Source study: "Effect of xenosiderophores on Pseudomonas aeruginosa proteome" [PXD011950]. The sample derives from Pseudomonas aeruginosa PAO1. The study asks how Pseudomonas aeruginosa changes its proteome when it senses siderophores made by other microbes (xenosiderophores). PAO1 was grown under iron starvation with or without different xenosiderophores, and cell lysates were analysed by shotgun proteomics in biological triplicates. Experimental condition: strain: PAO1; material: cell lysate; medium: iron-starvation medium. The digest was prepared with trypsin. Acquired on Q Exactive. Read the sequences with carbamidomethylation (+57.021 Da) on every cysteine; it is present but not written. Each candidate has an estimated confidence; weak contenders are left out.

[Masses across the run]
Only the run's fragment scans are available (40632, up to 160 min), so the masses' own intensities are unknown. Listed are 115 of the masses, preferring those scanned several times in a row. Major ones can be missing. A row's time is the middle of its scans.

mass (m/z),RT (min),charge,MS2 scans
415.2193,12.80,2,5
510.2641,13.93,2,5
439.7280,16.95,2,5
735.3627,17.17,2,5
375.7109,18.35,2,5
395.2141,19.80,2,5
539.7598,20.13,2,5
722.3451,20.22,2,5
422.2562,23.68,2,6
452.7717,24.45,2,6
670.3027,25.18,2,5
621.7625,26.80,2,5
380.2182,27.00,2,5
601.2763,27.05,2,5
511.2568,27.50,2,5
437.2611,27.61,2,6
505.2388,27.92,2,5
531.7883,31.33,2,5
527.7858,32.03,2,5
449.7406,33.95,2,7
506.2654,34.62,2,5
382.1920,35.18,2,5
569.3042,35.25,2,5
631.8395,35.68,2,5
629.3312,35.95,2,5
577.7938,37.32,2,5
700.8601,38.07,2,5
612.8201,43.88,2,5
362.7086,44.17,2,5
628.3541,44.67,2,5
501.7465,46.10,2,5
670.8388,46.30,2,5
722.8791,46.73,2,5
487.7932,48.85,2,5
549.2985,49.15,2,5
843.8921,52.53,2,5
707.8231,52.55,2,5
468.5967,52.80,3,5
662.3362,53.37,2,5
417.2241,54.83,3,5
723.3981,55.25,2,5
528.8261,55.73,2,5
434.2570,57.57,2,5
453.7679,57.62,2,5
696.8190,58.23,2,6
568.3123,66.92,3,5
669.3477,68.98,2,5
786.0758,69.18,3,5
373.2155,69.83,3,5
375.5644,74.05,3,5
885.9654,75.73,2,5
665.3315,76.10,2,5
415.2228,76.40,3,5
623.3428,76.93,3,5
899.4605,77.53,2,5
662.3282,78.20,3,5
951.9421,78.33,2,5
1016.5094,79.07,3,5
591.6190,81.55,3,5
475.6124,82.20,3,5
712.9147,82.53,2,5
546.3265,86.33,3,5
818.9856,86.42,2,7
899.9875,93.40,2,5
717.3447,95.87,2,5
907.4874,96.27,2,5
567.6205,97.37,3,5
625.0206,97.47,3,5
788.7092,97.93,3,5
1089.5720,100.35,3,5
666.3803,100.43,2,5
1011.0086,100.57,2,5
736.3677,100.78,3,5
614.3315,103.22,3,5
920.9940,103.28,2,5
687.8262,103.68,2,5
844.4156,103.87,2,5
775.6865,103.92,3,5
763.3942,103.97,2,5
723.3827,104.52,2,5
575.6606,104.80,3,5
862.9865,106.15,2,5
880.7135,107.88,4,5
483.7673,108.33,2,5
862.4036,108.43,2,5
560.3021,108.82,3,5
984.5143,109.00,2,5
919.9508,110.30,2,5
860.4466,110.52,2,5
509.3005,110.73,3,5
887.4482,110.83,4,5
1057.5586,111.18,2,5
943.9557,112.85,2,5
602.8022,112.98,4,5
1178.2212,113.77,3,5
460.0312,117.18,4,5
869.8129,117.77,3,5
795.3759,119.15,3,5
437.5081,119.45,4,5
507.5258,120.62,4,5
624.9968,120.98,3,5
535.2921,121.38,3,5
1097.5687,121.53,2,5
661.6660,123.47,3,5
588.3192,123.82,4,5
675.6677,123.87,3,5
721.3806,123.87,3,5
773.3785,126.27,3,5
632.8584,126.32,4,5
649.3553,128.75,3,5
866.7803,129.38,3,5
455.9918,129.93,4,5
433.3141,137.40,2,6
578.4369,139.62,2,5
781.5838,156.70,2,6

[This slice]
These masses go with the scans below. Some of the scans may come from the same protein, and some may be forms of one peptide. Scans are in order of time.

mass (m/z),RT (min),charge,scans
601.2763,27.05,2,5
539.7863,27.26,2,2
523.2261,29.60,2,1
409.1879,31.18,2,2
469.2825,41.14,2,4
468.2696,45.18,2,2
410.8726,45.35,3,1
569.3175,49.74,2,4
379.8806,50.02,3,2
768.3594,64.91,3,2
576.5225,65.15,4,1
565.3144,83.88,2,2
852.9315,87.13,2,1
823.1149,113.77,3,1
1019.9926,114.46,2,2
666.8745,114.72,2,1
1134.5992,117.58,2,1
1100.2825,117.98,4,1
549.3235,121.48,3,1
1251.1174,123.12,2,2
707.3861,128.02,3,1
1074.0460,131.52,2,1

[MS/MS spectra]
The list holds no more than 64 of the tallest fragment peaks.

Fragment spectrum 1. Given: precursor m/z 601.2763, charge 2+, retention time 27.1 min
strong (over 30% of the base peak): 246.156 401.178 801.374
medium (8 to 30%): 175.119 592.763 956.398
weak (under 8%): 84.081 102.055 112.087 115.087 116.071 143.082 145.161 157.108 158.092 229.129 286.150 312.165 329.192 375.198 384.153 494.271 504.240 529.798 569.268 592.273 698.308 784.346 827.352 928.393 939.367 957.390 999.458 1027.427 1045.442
Peptide: REDPAEEEAR (prob. 0.99)
Protein: Protein translocase subunit SecA (secA, Q9LCT3)
Fragment assignments: 102.055 E immonium, 112.087 R-NH3 immonium, 157.108 y1-H2O+, 158.092 y1-NH3+, 175.119 y1+, 229.129 y2-NH3+, 246.156 y2+, 286.150 b2+, 375.198 y3+, 384.153 b3-NH3+, 401.178 b3+, 504.240 y4+, 569.268 b5+, 592.273 precursor-H2O++, 592.763 precursor-NH3++, 698.308 b6+, 784.346 y7-NH3+, 801.374 y7+, 827.352 b7+, 939.367 b8-NH3+, 956.398 b8+, 1027.427 b9+, 1045.442 y9+

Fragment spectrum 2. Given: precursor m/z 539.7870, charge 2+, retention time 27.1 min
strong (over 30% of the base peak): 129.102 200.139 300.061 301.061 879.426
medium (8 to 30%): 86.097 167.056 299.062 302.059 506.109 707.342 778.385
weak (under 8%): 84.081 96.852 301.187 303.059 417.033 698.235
Peptide: AKTAEFQQR (prob. 0.80)
Protein: Protein translocase subunit SecA (secA, Q9LCT3), if the peptide is right
Fragment assignments: 84.081 K-NH3 immonium, 200.139 b2+, 301.187 b3+, 707.342 y5+, 778.385 y6+, 879.426 y7+

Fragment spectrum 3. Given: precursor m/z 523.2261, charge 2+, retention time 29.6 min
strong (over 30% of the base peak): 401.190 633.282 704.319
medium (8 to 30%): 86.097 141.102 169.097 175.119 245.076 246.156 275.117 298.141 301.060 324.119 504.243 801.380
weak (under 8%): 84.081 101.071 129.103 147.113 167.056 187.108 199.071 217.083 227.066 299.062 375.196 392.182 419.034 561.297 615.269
Relative to scan 1, the neutral mass is about 156.10 Da lighter. Shared peaks include scan 1's y1+, y2+, y3+, y4+ and y7+. Shifted by that mass: that scan's b3+ to 245.076 (b2+ here).
Peptide: EDPAEEEAR (prob. 0.99)
Protein: Protein translocase subunit SecA (secA, Q9LCT3)
Fragment assignments: 141.102 int. PA-CO, 169.097 int. PA, 175.119 y1+, 217.083 a2+, 227.066 b2-H2O+, 245.076 b2+, 246.156 y2+, 298.141 int. PAE, 324.119 b3-H2O+, 375.196 y3+, 392.182 y7-H2O++, 401.190 y7++, 504.243 y4+, 615.269 y5-H2O+, 633.282 y5+, 704.319 y6+, 801.380 y7+

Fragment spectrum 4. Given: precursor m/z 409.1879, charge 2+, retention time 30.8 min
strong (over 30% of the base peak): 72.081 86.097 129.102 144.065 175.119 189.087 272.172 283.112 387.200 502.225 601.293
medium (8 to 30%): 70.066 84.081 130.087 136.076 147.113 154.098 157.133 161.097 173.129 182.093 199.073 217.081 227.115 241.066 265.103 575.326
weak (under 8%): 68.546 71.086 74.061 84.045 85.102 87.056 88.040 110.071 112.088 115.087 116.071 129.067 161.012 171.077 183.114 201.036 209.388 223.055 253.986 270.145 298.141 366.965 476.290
Peptide: DTVDDRP (prob. 0.99)
Protein: Protein translocase subunit SecF (secF, Q9HXI2)
Fragment assignments: 70.066 P immonium, 72.081 V immonium, 74.061 T immonium, 88.040 a1+, 112.088 R-NH3 immonium, 116.071 y1+, 189.087 a2+, 199.073 b2-H2O+, 217.081 b2+, 272.172 y2+, 298.141 b3-H2O+, 387.200 y3+, 502.225 y4+, 601.293 y5+

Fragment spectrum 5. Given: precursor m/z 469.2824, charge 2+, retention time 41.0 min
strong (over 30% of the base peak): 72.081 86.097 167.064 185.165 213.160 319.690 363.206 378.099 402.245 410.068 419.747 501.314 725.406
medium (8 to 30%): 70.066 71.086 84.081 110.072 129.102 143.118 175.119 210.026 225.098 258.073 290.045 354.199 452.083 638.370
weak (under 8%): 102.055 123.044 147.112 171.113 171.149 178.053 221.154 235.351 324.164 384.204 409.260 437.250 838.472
Peptide: VLSHVQVR (prob. 0.99)
Protein: Protein translocase subunit SecA (secA, Q9LCT3)
Fragment assignments: 72.081 V immonium, 86.097 L/I immonium, 110.072 H immonium, 175.119 y1+, 185.165 a2+, 213.160 b2+, 225.098 int. SH, 319.690 y5++, 324.164 int. SHV, 354.199 y6-H2O++, 363.206 y6++, 402.245 y3+, 419.747 y7++, 437.250 b4+, 501.314 y4+, 638.370 y5+, 725.406 y6+

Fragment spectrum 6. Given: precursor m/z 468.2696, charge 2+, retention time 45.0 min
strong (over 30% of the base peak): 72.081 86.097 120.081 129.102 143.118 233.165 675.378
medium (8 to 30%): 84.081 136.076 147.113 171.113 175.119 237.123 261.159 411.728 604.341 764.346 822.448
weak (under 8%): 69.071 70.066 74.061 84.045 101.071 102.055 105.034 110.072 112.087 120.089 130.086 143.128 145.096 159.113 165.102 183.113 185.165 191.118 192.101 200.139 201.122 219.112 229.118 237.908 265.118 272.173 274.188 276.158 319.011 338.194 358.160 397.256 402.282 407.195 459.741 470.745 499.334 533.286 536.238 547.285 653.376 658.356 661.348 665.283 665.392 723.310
Peptide: IFASDRVK (prob. 0.99)
Protein: Protein translocase subunit SecA (secA, Q9LCT3)
Fragment assignments: 72.081 V immonium, 84.081 K-NH3 immonium, 86.097 L/I immonium, 112.087 R-NH3 immonium, 120.081 F immonium, 129.102 y1-H2O+, 130.086 y1-NH3+, 147.113 y1+, 191.118 int. FA-CO, 219.112 int. FA, 233.165 a2+, 261.159 b2+, 338.194 y6++, 402.282 y3+, 411.728 y7++, 604.341 y5+, 658.356 y6-NH3+, 675.378 y6+, 822.448 y7+
Likely also present: AVVEEMEK (2+), giving 171.113 b2+, 276.158 y2+, 407.195 y3+, 536.238 y4+, 665.283 y5+, 764.346 y6+

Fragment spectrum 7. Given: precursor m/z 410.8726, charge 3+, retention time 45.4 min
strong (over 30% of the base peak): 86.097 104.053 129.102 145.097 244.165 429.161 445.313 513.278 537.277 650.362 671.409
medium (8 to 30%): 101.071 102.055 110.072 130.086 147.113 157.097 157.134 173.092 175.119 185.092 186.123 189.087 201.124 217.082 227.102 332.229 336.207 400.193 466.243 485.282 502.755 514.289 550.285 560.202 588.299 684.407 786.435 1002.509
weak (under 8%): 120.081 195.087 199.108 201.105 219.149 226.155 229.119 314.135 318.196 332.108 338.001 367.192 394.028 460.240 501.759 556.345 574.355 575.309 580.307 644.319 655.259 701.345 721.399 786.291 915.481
Peptide: MPSEDPELGKK (prob. 0.99)
Protein: Protein translocase subunit SecF (secF, Q9HXI2)
Fragment assignments: 86.097 L/I immonium, 102.055 E immonium, 104.053 M immonium, 129.102 y1-H2O+, 130.086 y1-NH3+, 147.113 y1+, 201.105 a2+, 314.135 int. PSE, 332.108 int. SED, 332.229 y3+, 336.207 y6++, 367.192 y10+++, 429.161 int. PSED, 445.313 y4+, 501.759 y9++, 550.285 y10++, 556.345 y5-H2O+, 560.202 b5+, 574.355 y5+, 655.259 int. PSEDPE, 671.409 y6+, 786.291 b7+, 786.435 y7+, 915.481 y8+, 1002.509 y9+
Likely also present: TALAQYR (2+), giving 173.092 b2+, 175.119 y1+, 466.243 y3+, 537.277 y4+, 650.362 y5+, 721.399 y6+

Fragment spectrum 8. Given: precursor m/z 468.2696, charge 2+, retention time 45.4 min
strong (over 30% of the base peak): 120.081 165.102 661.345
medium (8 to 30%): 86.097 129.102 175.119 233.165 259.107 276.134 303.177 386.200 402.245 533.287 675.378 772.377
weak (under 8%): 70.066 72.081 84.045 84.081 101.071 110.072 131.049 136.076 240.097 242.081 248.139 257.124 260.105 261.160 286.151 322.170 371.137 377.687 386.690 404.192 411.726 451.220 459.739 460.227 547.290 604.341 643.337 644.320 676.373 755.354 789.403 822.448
The same precursor as scan 6 and at about the same time. Recurring here: scan 6's b2+, y5+, y6+, y7+ and y7++.
Peptide: IFASDRVK (prob. 0.90)
Protein: Protein translocase subunit SecA (secA, Q9LCT3)
Fragment assignments: 72.081 V immonium, 84.081 K-NH3 immonium, 86.097 L/I immonium, 120.081 F immonium, 129.102 y1-H2O+, 233.165 a2+, 261.160 b2+, 411.726 y7++, 604.341 y5+, 675.378 y6+, 822.448 y7+
Likely also present: FQQMVQR (2+), giving 175.119 y1+, 276.134 b2+, 303.177 y2+, 402.245 y3+, 404.192 b3+, 533.287 y4+, 661.345 y5+, 789.403 y6+

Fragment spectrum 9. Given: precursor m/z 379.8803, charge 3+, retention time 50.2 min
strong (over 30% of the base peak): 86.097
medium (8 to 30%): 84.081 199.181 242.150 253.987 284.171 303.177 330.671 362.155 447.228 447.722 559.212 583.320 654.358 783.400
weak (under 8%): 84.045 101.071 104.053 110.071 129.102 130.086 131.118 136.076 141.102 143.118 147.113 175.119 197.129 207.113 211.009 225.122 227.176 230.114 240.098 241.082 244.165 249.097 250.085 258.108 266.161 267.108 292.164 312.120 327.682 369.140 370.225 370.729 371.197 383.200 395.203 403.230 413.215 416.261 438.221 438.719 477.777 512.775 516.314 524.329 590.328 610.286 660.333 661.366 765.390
Peptide: LLQEAGIEHK (prob. 0.99)
Protein: Protein translocase subunit SecA (secA, Q9LCT3)
Fragment assignments: 84.045 E-H2O immonium, 84.081 K-NH3 immonium, 86.097 L/I immonium, 101.071 Q immonium, 110.071 H immonium, 129.102 y1-H2O+, 130.086 y1-NH3+, 147.113 y1+, 199.181 a2+, 207.113 y3++, 227.176 b2+, 230.114 int. QE-CO, 240.098 int. QE-H2O, 242.150 int. LQ, 249.097 int. EH-H2O, 258.108 int. QE, 266.161 y2-H2O+, 267.108 int. EH, 284.171 y2+, 292.164 y5++, 327.682 y6++, 383.200 y7-H2O++, 395.203 y3-H2O+, 413.215 y3+, 447.228 y8-H2O++, 447.722 y8-NH3++, 512.775 y9++, 583.320 y5+, 654.358 y6+, 765.390 y7-H2O+, 783.400 y7+

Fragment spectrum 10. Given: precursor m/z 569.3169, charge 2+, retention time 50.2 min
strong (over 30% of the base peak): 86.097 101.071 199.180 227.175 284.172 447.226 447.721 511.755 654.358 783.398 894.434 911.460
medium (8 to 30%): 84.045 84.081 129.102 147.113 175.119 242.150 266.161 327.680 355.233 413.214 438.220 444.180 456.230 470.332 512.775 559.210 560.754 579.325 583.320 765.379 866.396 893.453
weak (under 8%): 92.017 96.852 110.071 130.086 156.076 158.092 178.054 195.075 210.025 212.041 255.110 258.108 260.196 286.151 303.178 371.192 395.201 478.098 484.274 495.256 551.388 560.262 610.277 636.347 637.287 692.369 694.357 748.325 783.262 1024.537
The same neutral mass as scan 9, in a different charge state and at about the same time. The peaks in common include that scan's y1+, y2+, y3+, y5+, y6+, y6++, y7+ and y9++.
Peptide: LLQEAGIEHK (prob. 0.99)
Protein: Protein translocase subunit SecA (secA, Q9LCT3)
Fragment assignments: 84.045 E-H2O immonium, 84.081 K-NH3 immonium, 86.097 L/I immonium, 101.071 Q immonium, 110.071 H immonium, 129.102 y1-H2O+, 130.086 y1-NH3+, 147.113 y1+, 199.180 a2+, 227.175 b2+, 242.150 int. LQ, 258.108 int. QE, 266.161 y2-H2O+, 284.172 y2+, 327.680 y6++, 355.233 b3+, 371.192 int. LQE, 395.201 y3-H2O+, 413.214 y3+, 447.226 y8-H2O++, 447.721 y8-NH3++, 456.230 y8++, 484.274 b4+, 512.775 y9++, 583.320 y5+, 636.347 y6-H2O+, 654.358 y6+, 765.379 y7-H2O+, 783.398 y7+, 893.453 y8-H2O+, 894.434 y8-NH3+, 911.460 y8+, 1024.537 y9+
Likely also present: DRGDDYLGAR (2+), giving 175.119 y1+, 303.178 y3+, 444.180 b4+, 559.210 b5+, 579.325 y5+, 866.396 y8+

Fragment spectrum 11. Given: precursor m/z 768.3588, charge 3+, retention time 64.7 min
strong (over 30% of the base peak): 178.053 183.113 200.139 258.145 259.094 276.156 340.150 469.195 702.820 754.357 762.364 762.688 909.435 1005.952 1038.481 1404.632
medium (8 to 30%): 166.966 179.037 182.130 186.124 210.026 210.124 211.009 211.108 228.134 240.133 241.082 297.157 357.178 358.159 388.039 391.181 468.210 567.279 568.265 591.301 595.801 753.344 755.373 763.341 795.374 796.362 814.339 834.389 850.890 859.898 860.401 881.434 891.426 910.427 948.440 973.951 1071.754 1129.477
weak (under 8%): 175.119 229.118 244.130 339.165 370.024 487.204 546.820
Peptide: QVEEVEGKPTEEGHYSIDEK (prob. 0.99)
Protein: Protein translocase subunit SecA (secA, Q9LCT3)
Fragment assignments: 186.124 int. GK, 200.139 a2+, 210.124 b2-H2O+, 211.108 b2-NH3+, 228.134 b2+, 229.118 int. VE, 241.082 int. EE-H2O, 258.145 y2-H2O+, 259.094 int. EE, 276.156 y2+, 339.165 b3-H2O+, 340.150 b3-NH3+, 357.178 b3+, 358.159 int. VEE, 391.181 y3+, 468.210 b4-H2O+, 469.195 b4-NH3+, 487.204 int. EEVE, 567.279 b5-H2O+, 568.265 b5-NH3+, 591.301 y5+, 702.820 y12++, 753.344 b7-H2O+, 754.357 y6+, 762.364 precursor-H2O+++, 762.688 precursor-NH3+++, 795.374 y14++, 850.890 y15-H2O++, 859.898 y15++, 860.401 y15++ M+1, 881.434 b8-H2O+, 891.426 y7+, 909.435 y16++, 948.440 y8+, 973.951 y17++, 1005.952 b18-NH3++, 1038.481 y18++, 1404.632 y12+

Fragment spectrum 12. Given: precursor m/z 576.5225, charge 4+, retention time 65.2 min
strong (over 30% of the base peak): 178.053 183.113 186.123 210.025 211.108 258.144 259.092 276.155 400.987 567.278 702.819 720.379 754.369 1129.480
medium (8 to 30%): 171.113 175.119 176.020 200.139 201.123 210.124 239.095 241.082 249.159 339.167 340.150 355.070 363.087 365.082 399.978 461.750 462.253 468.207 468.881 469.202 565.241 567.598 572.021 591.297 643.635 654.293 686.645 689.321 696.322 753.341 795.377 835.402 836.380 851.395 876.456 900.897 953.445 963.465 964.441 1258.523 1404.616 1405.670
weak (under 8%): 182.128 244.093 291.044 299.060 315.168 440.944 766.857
The same neutral mass as scan 11, in a different charge state and at about the same time. Shared peaks include scan 11's y2+, y5+, y6+, y12+, y12++ and y14++.
Peptide: QVEEVEGKPTEEGHYSIDEK (prob. 0.90)
Protein: Protein translocase subunit SecA (secA, Q9LCT3)
Fragment assignments: 183.113 int. SI-H2O, 186.123 int. GK, 200.139 a2+, 201.123 int. SI, 210.124 b2-H2O+, 211.108 b2-NH3+, 241.082 int. EE-H2O, 258.144 y2-H2O+, 259.092 int. EE, 276.155 y2+, 315.168 int. EGK, 339.167 b3-H2O+, 340.150 b3-NH3+, 468.207 b4-H2O+, 468.881 y12+++, 567.278 b5-H2O+, 572.021 precursor-H2O++++, 591.297 y5+, 654.293 y11++, 696.322 b6-H2O+, 702.819 y12++, 753.341 b7-H2O+, 754.369 y6+, 766.857 y13++, 795.377 y14++, 851.395 y15-NH3++, 1404.616 y12+

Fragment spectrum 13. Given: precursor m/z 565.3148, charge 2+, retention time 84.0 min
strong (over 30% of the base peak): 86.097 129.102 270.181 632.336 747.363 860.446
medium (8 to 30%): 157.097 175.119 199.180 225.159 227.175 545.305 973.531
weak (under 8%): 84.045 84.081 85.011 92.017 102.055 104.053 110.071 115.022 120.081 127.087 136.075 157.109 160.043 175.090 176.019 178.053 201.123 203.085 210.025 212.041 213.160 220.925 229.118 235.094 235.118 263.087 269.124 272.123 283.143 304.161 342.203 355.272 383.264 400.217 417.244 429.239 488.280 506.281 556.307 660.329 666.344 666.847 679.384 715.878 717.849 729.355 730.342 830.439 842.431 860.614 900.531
Peptide: GVLLDSGALER (prob. 0.99)
Protein: Probable dehydrogenase (PA2199, Q9I1R8)
Fragment assignments: 84.045 E-H2O immonium, 86.097 L/I immonium, 102.055 E immonium, 129.102 a2+, 157.097 b2+, 157.109 y1-H2O+, 175.119 y1+, 199.180 int. LL-CO, 201.123 int. LD-CO, 213.160 int. VL, 227.175 int. LL, 229.118 int. LD, 270.181 b3+, 304.161 y2+, 342.203 int. LLD, 355.272 a4+, 383.264 b4+, 400.217 y3-NH3+, 417.244 y3+, 488.280 y4+, 545.305 y5+, 556.307 precursor-H2O++, 632.336 y6+, 729.355 y7-H2O+, 730.342 y7-NH3+, 747.363 y7+, 842.431 y8-H2O+, 860.446 y8+, 973.531 y9+

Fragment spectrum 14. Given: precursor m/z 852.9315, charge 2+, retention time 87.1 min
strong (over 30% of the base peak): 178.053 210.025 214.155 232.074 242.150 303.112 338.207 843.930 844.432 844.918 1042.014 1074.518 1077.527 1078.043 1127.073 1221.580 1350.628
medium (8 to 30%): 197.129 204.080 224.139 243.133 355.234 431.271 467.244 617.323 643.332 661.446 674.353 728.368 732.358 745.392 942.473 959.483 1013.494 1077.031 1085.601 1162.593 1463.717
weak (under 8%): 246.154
Peptide: QLLEFDDVANEQRK (prob. 0.99)
Protein: Protein translocase subunit SecA (secA, Q9LCT3)
Fragment assignments: 214.155 a2+, 224.139 b2-H2O+, 242.150 b2+, 243.133 int. LE, 338.207 b3-NH3+, 355.234 b3+, 431.271 y3+, 467.244 b4-NH3+, 674.353 y5+, 728.368 b6-H2O+, 732.358 y12++, 745.392 y6+, 843.930 precursor-H2O++, 844.432 precursor-H2O++ M+1, 959.483 y8+, 1013.494 b9-H2O+, 1074.518 y9+, 1221.580 y10+, 1350.628 y11+, 1463.717 y12+

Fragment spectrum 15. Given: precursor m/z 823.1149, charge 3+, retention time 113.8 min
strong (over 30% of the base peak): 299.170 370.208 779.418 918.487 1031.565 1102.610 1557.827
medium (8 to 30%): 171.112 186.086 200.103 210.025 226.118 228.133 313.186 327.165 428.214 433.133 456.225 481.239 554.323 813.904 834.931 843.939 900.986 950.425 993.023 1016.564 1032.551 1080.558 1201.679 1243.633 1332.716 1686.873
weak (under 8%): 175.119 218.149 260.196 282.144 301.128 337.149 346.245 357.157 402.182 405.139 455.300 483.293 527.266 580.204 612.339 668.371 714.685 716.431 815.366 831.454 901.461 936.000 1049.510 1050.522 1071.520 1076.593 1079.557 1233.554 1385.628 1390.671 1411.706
Peptide: AVQAINALEPQMVALSDEQLKAK (prob. 0.99)
Protein: Protein translocase subunit SecA (secA, Q9LCT3)
Fragment assignments: 171.112 b2+, 186.086 int. NA, 200.103 int. QA, 218.149 y2+, 226.118 int. PQ, 228.133 int. VQ, 282.144 b3-NH3+, 299.170 b3+, 313.186 int. QAI, 346.245 y3+, 357.157 int. PQM, 370.208 b4+, 428.214 int. NALE, 455.300 a5+, 456.225 int. PQMV, 483.293 b5+, 527.266 int. PQMVA, 668.371 b7+, 716.431 y6+, 779.418 y14++, 831.454 y7+, 834.931 y15-H2O++, 843.939 y15++, 901.461 y8-NH3+, 918.487 y8+, 936.000 y17++, 993.023 y18++, 1031.565 y9+, 1102.610 y10+, 1201.679 y11+, 1332.716 y12+, 1557.827 y14+, 1686.873 y15+

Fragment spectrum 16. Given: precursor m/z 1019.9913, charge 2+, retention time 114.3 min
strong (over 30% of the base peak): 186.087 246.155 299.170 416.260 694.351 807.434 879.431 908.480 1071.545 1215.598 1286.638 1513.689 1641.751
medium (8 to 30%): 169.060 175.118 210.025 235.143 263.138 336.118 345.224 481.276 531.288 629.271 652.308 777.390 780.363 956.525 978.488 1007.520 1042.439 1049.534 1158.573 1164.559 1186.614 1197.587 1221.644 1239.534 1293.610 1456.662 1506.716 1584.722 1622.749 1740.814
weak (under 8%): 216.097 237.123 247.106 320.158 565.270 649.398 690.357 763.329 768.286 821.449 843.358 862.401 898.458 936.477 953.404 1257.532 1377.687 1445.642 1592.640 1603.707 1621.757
Peptide: GQLVGAGYEDAVVQSFGDAR (prob. 0.99)
Protein: Protein translocase subunit SecF (secF, Q9HXI2)
Fragment assignments: 169.060 b2-NH3+, 175.118 y1+, 186.087 b2+, 216.097 int. QS, 246.155 y2+, 299.170 b3+, 565.270 y5+, 652.308 y6+, 763.329 y7-NH3+, 780.363 y7+, 862.401 y8-NH3+, 879.431 y8+, 978.488 y9+, 1049.534 y10+, 1164.559 y11+, 1293.610 y12+, 1456.662 y13+, 1513.689 y14+, 1584.722 y15+, 1641.751 y16+, 1740.814 y17+

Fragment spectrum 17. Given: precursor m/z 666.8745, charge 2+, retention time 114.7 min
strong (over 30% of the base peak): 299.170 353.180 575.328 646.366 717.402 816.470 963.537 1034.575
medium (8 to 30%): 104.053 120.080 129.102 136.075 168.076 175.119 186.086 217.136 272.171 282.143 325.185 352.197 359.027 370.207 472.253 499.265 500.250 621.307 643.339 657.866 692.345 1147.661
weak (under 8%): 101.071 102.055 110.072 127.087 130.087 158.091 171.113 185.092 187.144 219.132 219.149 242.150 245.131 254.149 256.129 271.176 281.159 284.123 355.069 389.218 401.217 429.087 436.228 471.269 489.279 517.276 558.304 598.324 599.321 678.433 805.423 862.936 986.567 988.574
Peptide: QGLAFVAAPVFGR (prob. 0.50); or QGIAFVAAPVFGR (prob. 0.50)
Mass alone cannot separate the I and L versions.
Protein: Probable dehydrogenase (PA2199, Q9I1R8)
Fragment assignments under the best match: 101.071 a1+, 120.080 F immonium, 158.091 a2+, 168.076 b2-H2O+, 171.113 int. GL, 175.119 y1+, 186.086 b2+, 242.150 int. GLA, 271.176 a3+, 281.159 b3-H2O+, 282.143 b3-NH3+, 299.170 b3+, 352.197 b4-H2O+, 353.180 b4-NH3+, 370.207 b4+, 389.218 int. GLAF, 401.217 int. PVFG, 489.279 a5+, 499.265 b5-H2O+, 500.250 b5-NH3+, 517.276 b5+, 558.304 y5-NH3+, 575.328 y5+, 599.321 b6-NH3+, 646.366 y6+, 657.866 precursor-H2O++, 717.402 y7+, 816.470 y8+, 963.537 y9+, 1034.575 y10+, 1147.661 y11+

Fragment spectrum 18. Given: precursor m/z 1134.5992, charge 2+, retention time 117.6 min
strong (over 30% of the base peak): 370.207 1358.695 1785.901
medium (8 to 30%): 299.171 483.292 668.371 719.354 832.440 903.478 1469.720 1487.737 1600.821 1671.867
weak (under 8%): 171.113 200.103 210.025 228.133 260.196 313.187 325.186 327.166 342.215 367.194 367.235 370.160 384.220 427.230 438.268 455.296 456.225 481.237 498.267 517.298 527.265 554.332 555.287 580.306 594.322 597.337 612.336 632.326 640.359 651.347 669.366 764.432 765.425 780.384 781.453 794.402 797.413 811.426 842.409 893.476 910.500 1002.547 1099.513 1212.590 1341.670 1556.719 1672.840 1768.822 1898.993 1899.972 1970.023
Against scan 15, the neutral mass is about 199.14 Da lighter. The peaks in common include that scan's b2+, b3+, b4+, b5+ and b7+. Shifted by that mass: scan 15's y6+ to 517.298 (y4+ here), y7+ to 632.326 (y5+ here), y8+ to 719.354 (y6+ here), y9+ to 832.440 (y7+ here), y10+ to 903.478 (y8+ here).
Peptide: AVQAINALEPQMVALSDEQLK (prob. 0.99)
Protein: Protein translocase subunit SecA (secA, Q9LCT3)
Fragment assignments: 171.113 b2+, 200.103 int. QA, 228.133 int. VQ, 260.196 y2+, 299.171 b3+, 313.187 int. QAI, 342.215 a4+, 370.207 b4+, 427.230 int. QAIN, 455.296 a5+, 456.225 int. PQMV, 483.292 b5+, 517.298 y4+, 527.265 int. PQMVA, 580.306 b6-NH3+, 597.337 b6+, 632.326 y5+, 651.347 b7-NH3+, 668.371 b7+, 719.354 y6+, 764.432 b8-NH3+, 781.453 b8+, 832.440 y7+, 893.476 b9-NH3+, 903.478 y8+, 910.500 b9+, 1002.547 y9+, 1341.670 y12-NH3+, 1358.695 y12+, 1469.720 y13-H2O+, 1487.737 y13+, 1600.821 y14+, 1671.867 y15+, 1785.901 y16+, 1898.993 y17+, 1970.023 y18+

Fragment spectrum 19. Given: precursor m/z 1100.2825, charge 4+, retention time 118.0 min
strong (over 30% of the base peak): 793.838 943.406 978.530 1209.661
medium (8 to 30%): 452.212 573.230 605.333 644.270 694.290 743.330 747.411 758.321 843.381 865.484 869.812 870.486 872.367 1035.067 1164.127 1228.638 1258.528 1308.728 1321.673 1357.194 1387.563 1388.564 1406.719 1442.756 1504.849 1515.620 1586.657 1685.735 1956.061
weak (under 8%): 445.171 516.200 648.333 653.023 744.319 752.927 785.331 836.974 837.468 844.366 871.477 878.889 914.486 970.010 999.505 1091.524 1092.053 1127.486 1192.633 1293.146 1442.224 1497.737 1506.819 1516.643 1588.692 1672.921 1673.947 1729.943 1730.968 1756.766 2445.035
Peptide: MQFQHAEAPSMEQAVAGEEEELPEGPAPVVPLEPVRNEQK (prob. 0.99)
Protein: Protein translocase subunit SecA (secA, Q9LCT3)
Fragment assignments: 445.171 int. PSME, 452.212 int. PEGPA, 573.230 int. PSMEQ, 605.333 y10++, 644.270 int. PSMEQA, 694.290 b12++, 743.330 b6+, 752.927 y13++, 758.321 b13++, 785.331 b14-NH3++, 793.838 b14++, 836.974 y15++, 837.468 y15++ M+1, 843.381 b15++, 865.484 y16++, 870.486 y7+, 872.367 b7+, 878.889 b16++, 943.406 b8+, 970.010 y18-NH3++, 978.530 y18++, 999.505 y8+, 1035.067 y19++, 1127.486 b10+, 1164.127 y21++, 1192.633 y10-NH3+, 1209.661 y10+, 1228.638 y22++, 1258.528 b11+, 1293.146 y23++, 1308.728 y11+, 1321.673 y24++, 1357.194 y25++, 1387.563 b12+, 1388.564 b12+ M+1, 1406.719 y26++, 1442.224 y27++, 1497.737 y28-NH3++, 1504.849 y13+, 1515.620 b13+, 1586.657 b14+, 1672.921 y15+, 1685.735 b15+, 1729.943 y16+, 1756.766 b16+, 1956.061 y18+

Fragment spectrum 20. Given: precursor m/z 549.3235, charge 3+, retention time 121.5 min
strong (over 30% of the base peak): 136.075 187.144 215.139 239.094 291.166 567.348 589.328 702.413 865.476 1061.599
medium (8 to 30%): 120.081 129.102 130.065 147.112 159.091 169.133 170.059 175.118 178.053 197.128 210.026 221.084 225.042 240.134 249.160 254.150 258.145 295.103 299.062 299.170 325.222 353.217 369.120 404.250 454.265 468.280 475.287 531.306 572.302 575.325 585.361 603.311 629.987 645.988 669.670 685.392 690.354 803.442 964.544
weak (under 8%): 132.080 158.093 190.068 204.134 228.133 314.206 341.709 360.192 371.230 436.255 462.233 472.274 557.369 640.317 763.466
Peptide: TLVGTLPVYLNALSGK (prob. 0.99)
Protein: Protein translocase subunit SecA (secA, Q9LCT3)
Fragment assignments: 129.102 y1-H2O+, 136.075 Y immonium, 147.112 y1+, 187.144 a2+, 197.128 b2-H2O+, 204.134 y2+, 215.139 b2+, 228.133 int. LN, 240.134 int. VGT-H2O, 258.145 int. VGT, 291.166 y3+, 299.170 int. LNA, 314.206 b3+, 353.217 b4-H2O+, 360.192 int. PVY, 371.230 b4+, 404.250 y4+, 454.265 b5-H2O+, 462.233 int. YLNA, 472.274 b5+, 475.287 y5+, 531.306 y10++, 567.348 b6-H2O+, 572.302 y6-NH3+, 585.361 b6+, 589.328 y6+, 685.392 y7-NH3+, 702.413 y7+, 763.466 b8-H2O+, 865.476 y8+, 964.544 y9+, 1061.599 y10+

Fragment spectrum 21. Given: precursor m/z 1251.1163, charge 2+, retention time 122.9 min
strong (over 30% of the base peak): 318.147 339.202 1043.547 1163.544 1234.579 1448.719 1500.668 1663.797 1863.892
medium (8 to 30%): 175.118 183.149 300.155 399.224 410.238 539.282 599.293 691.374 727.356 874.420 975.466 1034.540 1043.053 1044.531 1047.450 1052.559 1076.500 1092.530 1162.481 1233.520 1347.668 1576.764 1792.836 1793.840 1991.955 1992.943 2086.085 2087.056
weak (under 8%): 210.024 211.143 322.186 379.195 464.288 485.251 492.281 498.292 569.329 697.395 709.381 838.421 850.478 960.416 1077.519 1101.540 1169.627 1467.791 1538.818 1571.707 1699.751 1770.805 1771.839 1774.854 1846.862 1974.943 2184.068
Peptide: EGLPIQAESQTLASTTFQNYFR (prob. 0.99)
Protein: Protein translocase subunit SecA (secA, Q9LCT3)
Fragment assignments: 175.118 y1+, 183.149 int. LP-CO, 211.143 int. LP, 300.155 b3+, 322.186 y2+, 339.202 int. PIQ, 379.195 b4-H2O+, 410.238 int. PIQA, 485.251 y3+, 492.281 b5-H2O+, 539.282 int. PIQAE, 599.293 y4+, 691.374 b7-H2O+, 709.381 b7+, 727.356 y5+, 838.421 b8+, 874.420 y6+, 975.466 y7+, 1076.500 y8+, 1092.530 y19-H2O++, 1101.540 y19++, 1163.544 y9+, 1234.579 y10+, 1347.668 y11+, 1448.719 y12+, 1576.764 y13+, 1663.797 y14+, 1774.854 b17+, 1792.836 y15+, 1793.840 y15+ M+1, 1846.862 y16-NH3+, 1863.892 y16+, 1974.943 y17-NH3+, 1991.955 y17+, 1992.943 y17+ M+1, 2184.068 y19-H2O+

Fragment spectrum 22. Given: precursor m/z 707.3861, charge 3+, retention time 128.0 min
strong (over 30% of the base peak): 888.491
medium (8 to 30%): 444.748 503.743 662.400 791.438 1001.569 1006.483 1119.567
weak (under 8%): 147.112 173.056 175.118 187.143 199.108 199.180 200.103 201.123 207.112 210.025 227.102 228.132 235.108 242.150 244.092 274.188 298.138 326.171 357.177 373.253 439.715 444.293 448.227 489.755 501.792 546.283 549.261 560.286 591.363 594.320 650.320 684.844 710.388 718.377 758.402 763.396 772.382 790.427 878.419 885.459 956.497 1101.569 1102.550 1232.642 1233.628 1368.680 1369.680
Peptide: YAKGETLDQLLPEAFAVVR (prob. 0.99)
Protein: Protein translocase subunit SecA (secA, Q9LCT3)
Fragment assignments: 175.118 y1+, 199.108 int. PE-CO, 207.112 a2+, 227.102 int. PE, 235.108 b2+, 242.150 int. QL, 244.092 int. DQ, 274.188 y2+, 298.138 int. PEA, 357.177 int. LDQ, 373.253 y3+, 439.715 b8++, 444.293 y4+, 444.748 y8++, 503.743 b9++, 549.261 b5+, 560.286 b10++, 591.363 y5+, 650.320 b6+, 662.400 y6+, 763.396 b7+, 791.438 y7+, 878.419 b8+, 888.491 y8+, 1001.569 y9+, 1006.483 b9+, 1101.569 b10-H2O+, 1102.550 b10-NH3+, 1119.567 b10+, 1232.642 b11+

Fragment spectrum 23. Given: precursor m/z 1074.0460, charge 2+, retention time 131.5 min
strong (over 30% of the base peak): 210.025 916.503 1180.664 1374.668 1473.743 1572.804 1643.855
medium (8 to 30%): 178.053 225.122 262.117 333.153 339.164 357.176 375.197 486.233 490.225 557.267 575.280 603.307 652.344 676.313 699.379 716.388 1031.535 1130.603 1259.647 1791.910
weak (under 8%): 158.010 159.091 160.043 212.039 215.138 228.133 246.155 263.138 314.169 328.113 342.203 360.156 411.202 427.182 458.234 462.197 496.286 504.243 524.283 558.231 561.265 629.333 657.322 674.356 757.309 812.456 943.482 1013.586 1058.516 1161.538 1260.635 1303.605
Peptide: ELNFAVVDEVDSILIDEAR (prob. 0.99)
Protein: Protein translocase subunit SecA (secA, Q9LCT3)
Fragment assignments: 215.138 a2+, 225.122 b2-H2O+, 228.133 int. LN, 246.155 y2+, 262.117 int. NF, 314.169 int. VVD, 333.153 int. NFA, 339.164 b3-H2O+, 342.203 int. LID, 357.176 b3+, 375.197 y3+, 486.233 b4-H2O+, 490.225 y4+, 504.243 b4+, 557.267 b5-H2O+, 575.280 b5+, 603.307 y5+, 657.322 b6-NH3+, 674.356 b6+, 716.388 y6+, 812.456 y7-NH3+, 916.503 y8+, 1031.535 y9+, 1130.603 y10+, 1259.647 y11+, 1374.668 y12+, 1473.743 y13+, 1572.804 y14+, 1643.855 y15+

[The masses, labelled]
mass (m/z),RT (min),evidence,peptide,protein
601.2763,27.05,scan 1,REDPAEEEAR,secA
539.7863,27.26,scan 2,AKTAEFQQR (uncertain),"secA, if the peptide is right"
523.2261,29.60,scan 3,EDPAEEEAR,secA
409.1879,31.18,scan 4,DTVDDRP,secF
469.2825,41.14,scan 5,VLSHVQVR,secA
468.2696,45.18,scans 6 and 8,IFASDRVK,secA
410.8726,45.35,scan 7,MPSEDPELGKK,secF
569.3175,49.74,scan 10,LLQEAGIEHK,secA
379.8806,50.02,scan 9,LLQEAGIEHK,secA
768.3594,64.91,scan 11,QVEEVEGKPTEEGHYSIDEK,secA
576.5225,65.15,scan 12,QVEEVEGKPTEEGHYSIDEK,secA
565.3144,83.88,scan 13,GVLLDSGALER,Probable dehydrogenase (Q9I1R8)
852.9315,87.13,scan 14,QLLEFDDVANEQRK,secA
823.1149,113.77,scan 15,AVQAINALEPQMVALSDEQLKAK,secA
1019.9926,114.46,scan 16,GQLVGAGYEDAVVQSFGDAR,secF
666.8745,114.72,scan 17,QGLAFVAAPVFGR (I or L uncertain),Probable dehydrogenase (Q9I1R8)
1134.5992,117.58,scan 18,AVQAINALEPQMVALSDEQLK,secA
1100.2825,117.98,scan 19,MQFQHAEAPSMEQAVAGEEEELPEGPAPVVPLEPVRNEQK,secA
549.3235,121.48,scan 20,TLVGTLPVYLNALSGK,secA
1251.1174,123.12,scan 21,EGLPIQAESQTLASTTFQNYFR,secA
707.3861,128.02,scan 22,YAKGETLDQLLPEAFAVVR,secA
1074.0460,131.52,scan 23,ELNFAVVDEVDSILIDEAR,secA

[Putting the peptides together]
- Scans 1, 3, 5, 6, 8, 9, 10, 11, 12, 14, 15, 18, 19, 20, 21, 22 and 23: 14 peptides of Protein translocase subunit SecA (secA, Q9LCT3). These scans cover residues 24-46, 54-72, 109-124, 202-220, 249-268, 361-382, 468-477, 597-604, 644-657, 825-842 and 854-893 of its 916 residues. Scan 2 may belong here too.
- Scans 4, 7 and 16: 3 peptides of Protein translocase subunit SecF (secF, Q9HXI2). These scans cover residues 64-83, 89-99 and 300-306 of its 306 residues.
- Scans 13 and 17: 2 peptides of Probable dehydrogenase (PA2199, Q9I1R8). These scans cover residues 71-81 and 109-121 of its 291 residues.